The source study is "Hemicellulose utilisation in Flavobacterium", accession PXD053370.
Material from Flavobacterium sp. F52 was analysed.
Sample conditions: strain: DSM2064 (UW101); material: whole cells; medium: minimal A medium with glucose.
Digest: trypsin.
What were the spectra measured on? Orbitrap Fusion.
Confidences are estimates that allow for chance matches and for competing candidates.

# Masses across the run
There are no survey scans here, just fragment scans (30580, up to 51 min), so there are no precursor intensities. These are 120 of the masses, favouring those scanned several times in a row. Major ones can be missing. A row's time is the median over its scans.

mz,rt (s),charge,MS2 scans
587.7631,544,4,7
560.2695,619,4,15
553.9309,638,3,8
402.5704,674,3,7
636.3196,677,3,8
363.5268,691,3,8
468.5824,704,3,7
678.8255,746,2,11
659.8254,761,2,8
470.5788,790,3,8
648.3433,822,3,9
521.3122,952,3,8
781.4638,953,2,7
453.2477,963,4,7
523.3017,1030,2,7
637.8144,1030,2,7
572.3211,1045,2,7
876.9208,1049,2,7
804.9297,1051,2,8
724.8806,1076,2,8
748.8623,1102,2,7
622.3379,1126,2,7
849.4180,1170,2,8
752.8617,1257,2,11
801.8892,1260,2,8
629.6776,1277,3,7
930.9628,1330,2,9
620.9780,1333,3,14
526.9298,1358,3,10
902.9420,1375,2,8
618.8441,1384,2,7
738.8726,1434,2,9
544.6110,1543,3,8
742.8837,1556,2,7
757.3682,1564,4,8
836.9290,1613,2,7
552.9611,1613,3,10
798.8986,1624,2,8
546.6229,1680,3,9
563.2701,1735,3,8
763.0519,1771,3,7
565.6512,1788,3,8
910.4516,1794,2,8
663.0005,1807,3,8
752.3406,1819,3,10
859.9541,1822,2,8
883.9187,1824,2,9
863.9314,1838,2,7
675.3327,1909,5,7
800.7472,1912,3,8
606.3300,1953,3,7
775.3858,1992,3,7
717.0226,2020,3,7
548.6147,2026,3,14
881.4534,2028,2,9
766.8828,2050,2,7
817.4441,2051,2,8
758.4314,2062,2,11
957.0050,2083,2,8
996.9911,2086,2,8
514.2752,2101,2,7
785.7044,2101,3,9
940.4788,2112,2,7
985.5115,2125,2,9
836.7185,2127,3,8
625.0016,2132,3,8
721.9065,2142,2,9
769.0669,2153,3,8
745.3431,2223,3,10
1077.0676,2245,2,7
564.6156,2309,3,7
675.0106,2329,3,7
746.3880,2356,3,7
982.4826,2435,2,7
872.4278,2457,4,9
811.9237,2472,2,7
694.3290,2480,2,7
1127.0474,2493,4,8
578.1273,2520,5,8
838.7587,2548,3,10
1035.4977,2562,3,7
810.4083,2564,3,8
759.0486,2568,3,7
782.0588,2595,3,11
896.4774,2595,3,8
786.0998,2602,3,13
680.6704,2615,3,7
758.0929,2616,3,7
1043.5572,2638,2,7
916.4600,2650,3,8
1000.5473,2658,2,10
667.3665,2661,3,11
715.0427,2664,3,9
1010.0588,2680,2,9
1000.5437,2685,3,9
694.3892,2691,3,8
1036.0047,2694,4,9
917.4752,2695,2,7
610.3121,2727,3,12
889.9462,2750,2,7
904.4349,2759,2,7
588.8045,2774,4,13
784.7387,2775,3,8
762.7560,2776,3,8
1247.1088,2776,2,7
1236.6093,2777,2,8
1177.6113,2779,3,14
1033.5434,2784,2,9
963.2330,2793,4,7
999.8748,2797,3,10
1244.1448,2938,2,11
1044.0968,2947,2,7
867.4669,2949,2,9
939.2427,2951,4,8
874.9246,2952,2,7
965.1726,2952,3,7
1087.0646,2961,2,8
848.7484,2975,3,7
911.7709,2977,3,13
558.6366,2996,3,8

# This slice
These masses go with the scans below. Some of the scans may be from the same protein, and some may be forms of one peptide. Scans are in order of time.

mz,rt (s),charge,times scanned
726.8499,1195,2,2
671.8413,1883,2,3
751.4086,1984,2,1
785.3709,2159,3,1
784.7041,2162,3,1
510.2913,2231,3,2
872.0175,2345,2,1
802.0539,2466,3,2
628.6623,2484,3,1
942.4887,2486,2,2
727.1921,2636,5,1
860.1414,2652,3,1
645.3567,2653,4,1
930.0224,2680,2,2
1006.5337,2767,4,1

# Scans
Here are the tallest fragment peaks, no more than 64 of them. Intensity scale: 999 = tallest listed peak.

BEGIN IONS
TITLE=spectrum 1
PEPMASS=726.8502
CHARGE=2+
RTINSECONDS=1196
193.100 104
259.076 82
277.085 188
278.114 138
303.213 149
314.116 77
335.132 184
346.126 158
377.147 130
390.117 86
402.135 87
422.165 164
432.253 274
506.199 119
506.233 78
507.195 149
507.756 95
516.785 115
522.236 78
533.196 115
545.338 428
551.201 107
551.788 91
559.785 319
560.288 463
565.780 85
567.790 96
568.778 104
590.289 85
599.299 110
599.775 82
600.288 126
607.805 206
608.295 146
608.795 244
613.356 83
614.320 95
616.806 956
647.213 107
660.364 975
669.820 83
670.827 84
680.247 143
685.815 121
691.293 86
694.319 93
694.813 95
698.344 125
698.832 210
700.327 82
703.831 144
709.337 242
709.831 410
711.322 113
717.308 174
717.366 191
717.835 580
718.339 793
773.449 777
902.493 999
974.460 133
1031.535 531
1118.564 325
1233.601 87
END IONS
Fragment assignments: 193.10 a2; 278.11 int. YN; 303.21 y2; 335.13 b3; 346.13 int. SEE; 422.17 b4; 432.25 y3; 507.76 y8-17^2; 533.20 b5-18; 545.34 y4; 551.20 b5; 559.79 y9^2; 607.81 y10-18^2; 608.30 y10-17^2; 616.81 y10^2; 660.36 y5; 680.25 b6; 698.34 y11^2; 717.84 p-18^2; 718.34 p-17^2; 773.45 y6; 902.49 y7; 1031.54 y8; 1118.56 y9
Assignment: GYNSEELDLEKR, 99%
Protein: Holliday junction branch migration complex subunit RuvB (ruvB, A0A444VUT5, Flavobacterium anhuiense)

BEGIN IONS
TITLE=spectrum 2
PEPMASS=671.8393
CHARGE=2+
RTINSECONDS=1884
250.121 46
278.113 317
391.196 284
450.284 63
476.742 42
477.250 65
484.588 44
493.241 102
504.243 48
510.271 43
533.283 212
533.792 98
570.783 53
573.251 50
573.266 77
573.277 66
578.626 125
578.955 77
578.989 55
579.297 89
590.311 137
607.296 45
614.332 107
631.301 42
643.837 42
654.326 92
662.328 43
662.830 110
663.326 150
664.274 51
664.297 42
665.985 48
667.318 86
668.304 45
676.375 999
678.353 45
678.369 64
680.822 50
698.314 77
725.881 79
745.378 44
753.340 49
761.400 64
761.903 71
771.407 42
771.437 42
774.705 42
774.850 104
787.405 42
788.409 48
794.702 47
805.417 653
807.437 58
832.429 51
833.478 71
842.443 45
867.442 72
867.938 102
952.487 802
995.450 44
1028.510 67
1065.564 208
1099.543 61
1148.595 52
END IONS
Fragment assignments: 250.12 a2; 278.11 b2; 391.20 b3; 450.28 y3; 476.74 y7^2; 504.24 int. NLFE; 533.28 y8^2; 590.31 y9^2; 662.83 p-18^2; 663.33 p-17^2; 676.38 y5; 787.41 y6-18; 805.42 y6; 952.49 y7; 1065.56 y8
Assignment: YNLFEPEFKR, 99%

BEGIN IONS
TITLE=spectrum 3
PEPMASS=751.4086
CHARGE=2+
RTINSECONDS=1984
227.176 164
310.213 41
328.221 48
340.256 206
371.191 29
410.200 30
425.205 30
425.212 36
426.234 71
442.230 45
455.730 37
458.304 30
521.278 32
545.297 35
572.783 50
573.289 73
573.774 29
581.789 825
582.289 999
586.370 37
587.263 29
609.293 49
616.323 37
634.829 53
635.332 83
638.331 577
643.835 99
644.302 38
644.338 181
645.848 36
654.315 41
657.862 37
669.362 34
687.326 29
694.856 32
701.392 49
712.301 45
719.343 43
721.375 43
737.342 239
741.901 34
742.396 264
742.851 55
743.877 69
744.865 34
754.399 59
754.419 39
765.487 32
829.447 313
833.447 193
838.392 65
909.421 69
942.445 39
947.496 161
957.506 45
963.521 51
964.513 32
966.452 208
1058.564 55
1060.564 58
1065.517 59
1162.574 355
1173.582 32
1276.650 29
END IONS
Fragment assignments: 227.18 b2; 310.21 int. LPV; 340.26 b3; 371.19 int. ATPT; 426.23 int. PVGAT; 572.78 y11-18^2; 581.79 y11^2; 582.29 y11^2 M+1; 638.33 y12^2; 719.34 y6-18; 737.34 y6; 765.49 b8; 838.39 y7; 909.42 y8; 966.45 y9; 1065.52 y10; 1162.57 y11
Assignment: IILPVGATPTDYNK, 90%
Probably co-isolated: TILDTQGADQLIGR [z=2] - 328.22 b3; 458.30 y4; 586.37 y5; 701.39 y6; 829.45 y8; 957.51 y9; 1173.58 y11

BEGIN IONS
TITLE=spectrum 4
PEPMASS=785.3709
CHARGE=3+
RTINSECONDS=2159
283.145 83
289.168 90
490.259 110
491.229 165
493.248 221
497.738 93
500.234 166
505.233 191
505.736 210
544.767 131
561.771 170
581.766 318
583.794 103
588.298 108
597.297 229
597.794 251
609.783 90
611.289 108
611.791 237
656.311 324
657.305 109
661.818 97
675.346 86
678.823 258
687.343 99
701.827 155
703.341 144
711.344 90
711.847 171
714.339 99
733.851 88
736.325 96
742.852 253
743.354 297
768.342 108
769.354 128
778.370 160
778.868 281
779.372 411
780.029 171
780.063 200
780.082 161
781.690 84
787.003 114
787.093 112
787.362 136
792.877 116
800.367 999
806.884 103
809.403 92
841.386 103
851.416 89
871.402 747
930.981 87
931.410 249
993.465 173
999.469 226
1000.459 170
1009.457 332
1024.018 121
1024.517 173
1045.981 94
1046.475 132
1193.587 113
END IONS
Fragment assignments: 490.26 y4; 544.77 b9-18^2; 611.29 b10^2; 611.79 b10^2 M+1; 711.34 b12^2; 711.85 b12^2 M+1; 736.33 b6; 768.34 y6; 792.88 b13^2; 800.37 y13-17^2; 931.41 y7; 993.47 b8; 1045.98 b17^2; 1046.48 b17^2 M+1
Assignment: ARDTYEEKIDSIYYDLDSR as its M+2 isotope, 90%

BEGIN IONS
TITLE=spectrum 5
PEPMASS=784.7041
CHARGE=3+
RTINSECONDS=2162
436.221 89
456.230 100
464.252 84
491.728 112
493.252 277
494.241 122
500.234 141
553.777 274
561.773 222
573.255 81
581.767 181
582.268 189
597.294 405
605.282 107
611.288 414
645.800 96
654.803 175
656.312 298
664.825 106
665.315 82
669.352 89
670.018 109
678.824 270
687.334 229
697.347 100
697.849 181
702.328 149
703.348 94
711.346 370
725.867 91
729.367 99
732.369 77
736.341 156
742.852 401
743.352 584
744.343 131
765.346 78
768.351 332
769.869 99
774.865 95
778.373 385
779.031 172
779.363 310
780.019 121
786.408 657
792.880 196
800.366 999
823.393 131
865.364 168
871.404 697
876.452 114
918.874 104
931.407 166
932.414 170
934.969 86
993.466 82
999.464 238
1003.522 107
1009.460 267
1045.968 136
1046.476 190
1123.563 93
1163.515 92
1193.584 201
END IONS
Fragment assignments: 553.78 b9^2; 605.28 y5; 611.29 b10^2; 645.80 b11-18^2; 654.80 b11^2; 711.35 b12^2; 768.35 y6; 779.03 p-17^3; 779.36 p-17^3 M+1; 792.88 b13^2; 800.37 y13-17^2; 865.36 b7; 931.41 y7; 932.41 y7 M+1; 993.47 b8; 1045.97 b17^2; 1046.48 b17^2 M+1
Assignment: ARDTYEEKIDSIYYDLDSR, 99%

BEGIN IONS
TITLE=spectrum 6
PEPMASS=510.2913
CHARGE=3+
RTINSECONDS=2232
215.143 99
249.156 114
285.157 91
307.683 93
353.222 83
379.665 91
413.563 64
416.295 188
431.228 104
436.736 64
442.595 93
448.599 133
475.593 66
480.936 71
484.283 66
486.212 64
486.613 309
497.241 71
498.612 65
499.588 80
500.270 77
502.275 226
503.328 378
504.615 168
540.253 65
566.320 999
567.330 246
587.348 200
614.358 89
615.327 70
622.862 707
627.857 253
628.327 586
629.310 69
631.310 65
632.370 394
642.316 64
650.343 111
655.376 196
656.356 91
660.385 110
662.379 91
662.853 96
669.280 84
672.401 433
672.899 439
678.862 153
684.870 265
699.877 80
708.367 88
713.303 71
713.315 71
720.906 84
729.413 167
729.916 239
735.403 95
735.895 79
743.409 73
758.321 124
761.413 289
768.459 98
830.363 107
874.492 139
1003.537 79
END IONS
Fragment assignments: 285.16 b3; 307.68 y5-18^2; 416.30 y3; 448.60 y11^3; 486.61 y12^3; 500.27 int. KEIE; 502.28 y8^2; 503.33 y4; 504.62 p-17^3; 566.32 y9^2; 614.36 y5-18; 622.86 y10^2; 632.37 y5; 655.38 b6; 672.40 y11^2; 672.90 y11^2 M+1; 720.91 y12-17^2; 729.41 y12^2; 729.92 y12^2 M+1; 743.41 y6-18; 761.41 y6; 768.46 b7; 874.49 y7; 1003.54 y8
Assignment: ANVIKEIEESLKR, 99%

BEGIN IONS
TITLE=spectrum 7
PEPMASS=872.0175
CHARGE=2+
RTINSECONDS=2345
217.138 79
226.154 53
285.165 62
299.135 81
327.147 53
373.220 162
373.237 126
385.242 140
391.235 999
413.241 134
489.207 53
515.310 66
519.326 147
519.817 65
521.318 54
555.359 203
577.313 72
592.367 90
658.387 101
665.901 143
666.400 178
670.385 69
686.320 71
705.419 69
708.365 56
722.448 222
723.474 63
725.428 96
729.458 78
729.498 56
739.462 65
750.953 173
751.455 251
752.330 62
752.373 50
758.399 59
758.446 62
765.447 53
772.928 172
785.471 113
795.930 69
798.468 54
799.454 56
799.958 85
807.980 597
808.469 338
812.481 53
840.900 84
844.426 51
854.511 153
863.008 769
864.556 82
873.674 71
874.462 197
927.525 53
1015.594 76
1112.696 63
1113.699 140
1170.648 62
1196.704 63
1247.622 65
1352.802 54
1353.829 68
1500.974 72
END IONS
Fragment assignments: 373.22 y3-18; 385.24 a4; 391.24 y3; 413.24 b4; 519.33 y4; 592.37 y10^2; 665.90 y11^2; 666.40 y11^2 M+1; 722.45 y12^2; 725.43 b13^2; 729.46 y6; 750.95 y13^2; 751.46 y13^2 M+1; 863.01 p-18^2; 1112.70 y9; 1352.80 b12
Assignment: ELGLFANIRPIKPFK, 99%

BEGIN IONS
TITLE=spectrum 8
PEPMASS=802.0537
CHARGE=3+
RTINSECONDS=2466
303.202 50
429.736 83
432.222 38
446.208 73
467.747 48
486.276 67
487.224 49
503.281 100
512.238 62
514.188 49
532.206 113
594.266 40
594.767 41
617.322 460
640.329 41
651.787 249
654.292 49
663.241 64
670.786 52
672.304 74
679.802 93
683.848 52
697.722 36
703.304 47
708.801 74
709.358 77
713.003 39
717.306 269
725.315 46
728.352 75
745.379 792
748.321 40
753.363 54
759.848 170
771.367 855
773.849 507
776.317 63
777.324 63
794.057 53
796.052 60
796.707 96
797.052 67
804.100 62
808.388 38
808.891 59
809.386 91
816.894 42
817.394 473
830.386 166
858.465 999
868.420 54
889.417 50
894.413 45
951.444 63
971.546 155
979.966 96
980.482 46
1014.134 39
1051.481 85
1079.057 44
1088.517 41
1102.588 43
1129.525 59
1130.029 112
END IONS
Fragment assignments: 303.20 y3; 429.74 y8^2; 446.21 b4; 486.28 y9^2; 503.28 y5; 532.21 int. PGDFD; 594.27 b11^2; 594.77 b11^2 M+1; 617.32 y6; 651.79 b12^2; 654.29 b6-18; 663.24 int. PGDFDM; 672.30 b6; 708.80 b13-17^2; 717.31 b13^2; 728.35 y7-17; 745.38 y7; 753.36 b7-18; 771.37 b7; 773.85 b14^2; 796.05 p-18^3; 808.39 y15-18^2; 808.89 y15-17^2; 809.39 y15-17^2 M+1; 817.39 y15^2; 830.39 b15^2; 858.47 y8; 868.42 b8; 894.41 b16^2; 951.44 b17^2; 971.55 y9; 979.97 y18^2; 1051.48 b19^2; 1102.59 y10; 1129.53 b21^2; 1130.03 b21^2 M+1
Assignment: MKDAPEVPGDFDMILQNAEGVK, 99%
Protein: Oxidoreductase domain-containing protein (NU08_4474, A0A444VS81, Flavobacterium anhuiense)

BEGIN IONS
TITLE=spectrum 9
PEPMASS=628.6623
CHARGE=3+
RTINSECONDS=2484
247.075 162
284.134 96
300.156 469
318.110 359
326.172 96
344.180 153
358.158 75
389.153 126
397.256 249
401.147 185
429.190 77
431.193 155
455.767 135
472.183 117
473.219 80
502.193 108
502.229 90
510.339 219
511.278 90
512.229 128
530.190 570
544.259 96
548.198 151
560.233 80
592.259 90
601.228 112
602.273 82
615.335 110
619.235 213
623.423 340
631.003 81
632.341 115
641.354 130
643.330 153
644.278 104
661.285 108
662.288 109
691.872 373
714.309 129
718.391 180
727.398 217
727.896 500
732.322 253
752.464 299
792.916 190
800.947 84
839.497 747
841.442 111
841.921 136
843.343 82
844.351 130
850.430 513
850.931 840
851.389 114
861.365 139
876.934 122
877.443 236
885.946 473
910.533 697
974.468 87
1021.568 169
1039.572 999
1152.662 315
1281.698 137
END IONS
Fragment assignments: 247.08 int. DM; 300.16 b3; 318.11 int. ADM; 326.17 int. TEI-18; 344.18 int. TEI; 397.26 y3; 431.19 b4; 455.77 y8^2; 473.22 int. TEIE; 502.23 b5; 510.34 y4; 511.28 y9-18^2; 623.42 y5; 632.34 y11-18^2; 641.35 y11^2; 691.87 y12^2; 714.31 b7-18; 718.39 y13-18^2; 727.40 y13^2; 732.32 b7; 752.46 y6; 792.92 y14^2; 839.50 y7; 841.92 y15-17^2; 850.43 y15^2; 850.93 y15^2 M+1; 876.93 y16-18^2; 877.44 y16-17^2; 885.95 y16^2; 910.53 y8; 1021.57 y9-18; 1039.57 y9; 1152.66 y10; 1281.70 y11
Assignment: LADMATEIEASELLLHK, 99%
Protein: Cyclohex-1-ene-1-carbonyl-CoA dehydrogenase (acdA_1, A0AAC9CXF1, Flavobacterium anhuiense)

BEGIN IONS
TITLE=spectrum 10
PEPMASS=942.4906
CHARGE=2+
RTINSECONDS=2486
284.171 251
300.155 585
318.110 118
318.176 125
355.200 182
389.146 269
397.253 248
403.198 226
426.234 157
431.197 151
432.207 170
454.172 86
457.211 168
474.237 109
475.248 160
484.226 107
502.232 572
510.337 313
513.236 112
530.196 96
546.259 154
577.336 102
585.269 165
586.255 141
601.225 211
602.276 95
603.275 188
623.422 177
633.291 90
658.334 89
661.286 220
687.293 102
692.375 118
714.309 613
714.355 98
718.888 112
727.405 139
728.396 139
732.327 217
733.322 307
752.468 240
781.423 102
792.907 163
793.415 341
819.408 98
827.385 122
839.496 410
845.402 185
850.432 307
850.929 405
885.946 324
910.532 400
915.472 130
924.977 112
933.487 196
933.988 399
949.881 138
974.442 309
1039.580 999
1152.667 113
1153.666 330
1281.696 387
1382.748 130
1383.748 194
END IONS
Same neutral mass as scan 9, at another charge and at about the same time. The peaks in common include that scan's y8, y9, y10, y11, y13^2, y14^2, y15^2 and y16^2.
Fragment assignments: 284.17 y2; 300.16 b3; 318.11 int. ADM; 389.15 int. ADMA; 397.25 y3; 403.20 a4; 431.20 b4; 474.24 a5; 484.23 b5-18; 502.23 b5; 510.34 y4; 585.27 b6-18; 603.28 b6; 623.42 y5; 714.31 b7-18; 718.89 y13-17^2; 727.41 y13^2; 732.33 b7; 752.47 y6; 792.91 y14^2; 827.39 b8-18; 839.50 y7; 845.40 b8; 850.43 y15^2; 850.93 y15^2 M+1; 885.95 y16^2; 910.53 y8; 933.49 p-18^2; 933.99 p-17^2; 974.44 b9; 1039.58 y9; 1152.67 y10; 1281.70 y11; 1382.75 y12; 1383.75 y12 M+1
Assignment: LADMATEIEASELLLHK, 99%
Protein: Cyclohex-1-ene-1-carbonyl-CoA dehydrogenase (acdA_1, A0AAC9CXF1, Flavobacterium anhuiense)

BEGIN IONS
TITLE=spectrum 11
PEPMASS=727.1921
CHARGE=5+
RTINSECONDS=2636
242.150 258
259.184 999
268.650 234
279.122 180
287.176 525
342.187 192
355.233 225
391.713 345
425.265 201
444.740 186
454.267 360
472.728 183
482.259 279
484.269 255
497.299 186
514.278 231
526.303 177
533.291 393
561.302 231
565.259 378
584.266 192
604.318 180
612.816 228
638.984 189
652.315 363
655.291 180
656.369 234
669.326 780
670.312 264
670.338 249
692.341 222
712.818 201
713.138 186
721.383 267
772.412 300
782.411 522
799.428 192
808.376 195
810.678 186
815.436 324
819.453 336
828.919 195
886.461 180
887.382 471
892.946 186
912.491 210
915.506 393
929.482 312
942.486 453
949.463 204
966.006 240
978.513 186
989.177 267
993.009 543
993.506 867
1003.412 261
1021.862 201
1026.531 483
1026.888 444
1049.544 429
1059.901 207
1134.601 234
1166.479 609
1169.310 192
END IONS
Fragment assignments: 242.15 int. LAG; 268.65 y4-18^2; 355.23 int. LAGL; 391.71 y6^2; 425.27 y3; 454.27 int. LDKP; 533.29 b11^2; 652.32 y5-17; 669.33 y5; 782.41 y6; 828.92 y13^2; 929.48 y7; 942.49 y15^2; 993.01 y16^2; 993.51 y16^2 M+1; 1026.53 y27^3; 1026.89 b29^3; 1049.54 y17^2; 1134.60 y19^2
Assignment: ITSGPVLDKPGDLAGLLTNLDERDVLFIDEIHR, 90%
Protein: Holliday junction branch migration complex subunit RuvB (ruvB, A0A444VUT5, Flavobacterium anhuiense)

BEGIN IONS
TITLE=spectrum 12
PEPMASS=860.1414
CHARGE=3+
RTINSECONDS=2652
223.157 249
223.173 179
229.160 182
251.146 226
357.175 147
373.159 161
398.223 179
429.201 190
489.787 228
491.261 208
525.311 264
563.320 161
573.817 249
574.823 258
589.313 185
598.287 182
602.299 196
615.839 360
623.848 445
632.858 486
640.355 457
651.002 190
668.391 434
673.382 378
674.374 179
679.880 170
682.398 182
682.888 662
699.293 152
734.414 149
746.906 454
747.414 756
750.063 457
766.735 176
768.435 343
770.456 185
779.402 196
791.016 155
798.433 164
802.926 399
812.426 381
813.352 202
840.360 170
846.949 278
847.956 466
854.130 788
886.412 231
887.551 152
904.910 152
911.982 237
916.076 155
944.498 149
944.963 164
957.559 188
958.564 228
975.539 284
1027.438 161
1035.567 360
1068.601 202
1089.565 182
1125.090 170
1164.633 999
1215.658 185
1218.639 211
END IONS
Fragment assignments: 223.16 a2; 251.15 b2; 398.22 b3; 489.79 b8^2; 525.31 b9^2; 573.82 b10-17^2; 623.85 b11-18^2; 632.86 b11^2; 640.36 b5; 673.38 b12-18^2; 682.40 b12^2; 746.91 b13^2; 747.41 b13^2 M+1; 768.44 b6; 802.93 b14-17^2; 846.95 b15^2; 854.13 p-18^3; 957.56 y9; 1068.60 y10-18; 1164.63 y21^2; 1215.66 y11
Assignment: HIFIEKPIANTVEEAEEIIALAK, 99%
Protein: Oxidoreductase domain-containing protein (NU08_4474, A0A444VS81, Flavobacterium anhuiense)

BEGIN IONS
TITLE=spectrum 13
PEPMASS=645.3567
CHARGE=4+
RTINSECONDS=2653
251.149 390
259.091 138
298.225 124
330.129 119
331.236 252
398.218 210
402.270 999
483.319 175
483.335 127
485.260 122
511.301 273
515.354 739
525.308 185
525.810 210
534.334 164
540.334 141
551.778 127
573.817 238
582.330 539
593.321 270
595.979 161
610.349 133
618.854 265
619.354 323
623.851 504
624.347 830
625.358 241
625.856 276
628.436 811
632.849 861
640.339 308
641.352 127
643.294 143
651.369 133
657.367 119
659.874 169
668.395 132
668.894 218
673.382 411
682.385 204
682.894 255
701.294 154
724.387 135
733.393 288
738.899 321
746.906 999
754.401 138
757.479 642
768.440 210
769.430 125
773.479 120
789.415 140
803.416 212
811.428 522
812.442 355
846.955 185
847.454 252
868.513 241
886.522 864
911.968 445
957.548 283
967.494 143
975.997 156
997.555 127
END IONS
Same neutral mass as scan 12, at another charge and at about the same time. Shared peaks include scan 12's b5, b6, b9^2, b11^2, b12^2, b13^2, b15^2 and y9.
Fragment assignments: 251.15 b2; 259.09 int. EE; 330.13 int. EEA; 331.24 y3; 398.22 b3; 402.27 y4; 485.26 int. EEII; 511.30 b4; 515.35 y5; 525.31 b9^2; 525.81 b9^2 M+1; 573.82 b10-17^2; 582.33 b10^2; 623.85 b11-18^2; 624.35 b11-17^2; 628.44 y6; 632.85 b11^2; 640.34 b5; 673.38 b12-18^2; 682.39 b12^2; 746.91 b13^2; 757.48 y7; 768.44 b6; 811.43 b14^2; 846.96 b15^2; 847.45 b15^2 M+1; 868.51 y8-18; 886.52 y8; 957.55 y9; 976.00 b17^2
Assignment: HIFIEKPIANTVEEAEEIIALAK, 99%
Protein: Oxidoreductase domain-containing protein (NU08_4474, A0A444VS81, Flavobacterium anhuiense)

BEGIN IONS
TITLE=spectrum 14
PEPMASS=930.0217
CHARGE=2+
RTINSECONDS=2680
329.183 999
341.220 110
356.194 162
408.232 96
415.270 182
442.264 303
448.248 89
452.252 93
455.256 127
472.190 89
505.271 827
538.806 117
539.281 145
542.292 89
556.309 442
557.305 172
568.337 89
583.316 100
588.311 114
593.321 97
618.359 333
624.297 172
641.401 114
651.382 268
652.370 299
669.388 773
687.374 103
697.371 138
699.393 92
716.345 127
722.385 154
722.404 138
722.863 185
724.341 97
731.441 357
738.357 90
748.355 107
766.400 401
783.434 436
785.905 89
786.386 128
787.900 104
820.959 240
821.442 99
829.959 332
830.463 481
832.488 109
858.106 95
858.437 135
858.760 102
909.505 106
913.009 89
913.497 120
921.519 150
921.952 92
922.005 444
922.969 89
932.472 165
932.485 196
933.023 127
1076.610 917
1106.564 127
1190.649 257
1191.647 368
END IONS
Fragment assignments: 329.18 b3; 341.22 int. VQI; 356.19 int. QIN; 408.23 y8-17^2; 442.26 b4; 448.25 y4; 505.27 y5; 538.81 y10^2; 539.28 b5-17; 556.31 b5; 618.36 y6; 641.40 a6; 651.38 b6-18; 652.37 y12^2; 669.39 b6; 731.44 y7; 766.40 b7-17; 783.43 b7; 820.96 y15-18^2; 821.44 y15-17^2; 829.96 y15^2; 830.46 y15^2 M+1; 832.49 y8; 921.52 p-17^2; 1076.61 y10; 1190.65 y11; 1191.65 y11 M+1
Assignment: TVQINLNPFTLIGATTR, 99%
Protein: Holliday junction branch migration complex subunit RuvB (ruvB, A0A444VUT5, Flavobacterium anhuiense)

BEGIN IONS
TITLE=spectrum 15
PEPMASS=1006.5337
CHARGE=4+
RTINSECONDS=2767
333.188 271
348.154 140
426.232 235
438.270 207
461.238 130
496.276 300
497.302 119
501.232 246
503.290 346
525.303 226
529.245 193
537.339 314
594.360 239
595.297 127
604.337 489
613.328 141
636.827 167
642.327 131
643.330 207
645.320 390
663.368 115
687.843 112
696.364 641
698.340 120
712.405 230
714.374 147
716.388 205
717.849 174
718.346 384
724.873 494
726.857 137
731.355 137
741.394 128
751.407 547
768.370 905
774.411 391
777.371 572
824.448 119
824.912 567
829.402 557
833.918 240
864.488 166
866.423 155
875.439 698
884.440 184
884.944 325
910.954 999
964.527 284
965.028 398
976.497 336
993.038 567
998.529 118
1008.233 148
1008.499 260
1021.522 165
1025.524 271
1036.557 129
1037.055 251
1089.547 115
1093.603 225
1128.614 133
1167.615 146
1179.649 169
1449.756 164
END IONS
Fragment assignments: 333.19 y3; 461.24 int. PVYT; 503.29 y5; 537.34 int. PALVVG; 604.34 y6; 613.33 b7; 687.84 y13-17^2; 696.36 y13^2; 714.37 b8; 724.87 y14^2; 751.41 y7; 774.41 y15^2; 829.40 b9; 864.49 y8; 964.53 y19^2; 965.03 y19^2 M+1; 993.04 y20^2; 1008.50 b11-17; 1025.52 b11; 1036.56 y21^2; 1037.06 y21^2 M+1; 1128.61 y23^2
Assignment: VTLGAGNTDPVYTYTLTALSGPALVVGPQTSNLFTGLSAR, 90%

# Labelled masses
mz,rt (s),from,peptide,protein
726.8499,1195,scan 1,GYNSEELDLEKR,ruvB
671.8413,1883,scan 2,YNLFEPEFKR,-
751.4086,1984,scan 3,IILPVGATPTDYNK,-
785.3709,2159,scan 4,ARDTYEEKIDSIYYDLDSR as its M+2 isotope,-
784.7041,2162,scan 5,ARDTYEEKIDSIYYDLDSR,-
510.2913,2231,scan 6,ANVIKEIEESLKR,-
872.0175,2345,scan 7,ELGLFANIRPIKPFK,-
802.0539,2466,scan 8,MKDAPEVPGDFDMILQNAEGVK,Oxidoreductase domain-containing protein (A0A444VS81)
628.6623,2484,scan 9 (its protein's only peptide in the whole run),LADMATEIEASELLLHK,Cyclohex-1-ene-1-carbonyl-CoA dehydrogenase (A0AAC9CXF1) (rests on one peptide)
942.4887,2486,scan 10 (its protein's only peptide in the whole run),LADMATEIEASELLLHK,Cyclohex-1-ene-1-carbonyl-CoA dehydrogenase (A0AAC9CXF1) (rests on one peptide)
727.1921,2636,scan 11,ITSGPVLDKPGDLAGLLTNLDERDVLFIDEIHR,ruvB
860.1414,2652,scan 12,HIFIEKPIANTVEEAEEIIALAK,Oxidoreductase domain-containing protein (A0A444VS81)
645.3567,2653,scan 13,HIFIEKPIANTVEEAEEIIALAK,Oxidoreductase domain-containing protein (A0A444VS81)
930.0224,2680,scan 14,TVQINLNPFTLIGATTR,ruvB
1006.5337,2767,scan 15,VTLGAGNTDPVYTYTLTALSGPALVVGPQTSNLFTGLSAR,-

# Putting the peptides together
- Scans 1, 11 and 14: 3 peptides of Holliday junction branch migration complex subunit RuvB (ruvB, A0A444VUT5, Flavobacterium anhuiense). These scans cover residues 11-22, 85-117 and 147-163 of its 340 residues.
- Scans 8, 12 and 13: 2 peptides of Oxidoreductase domain-containing protein (NU08_4474, A0A444VS81, Flavobacterium anhuiense). These scans cover residues 86-108 and 244-265 of its 321 residues.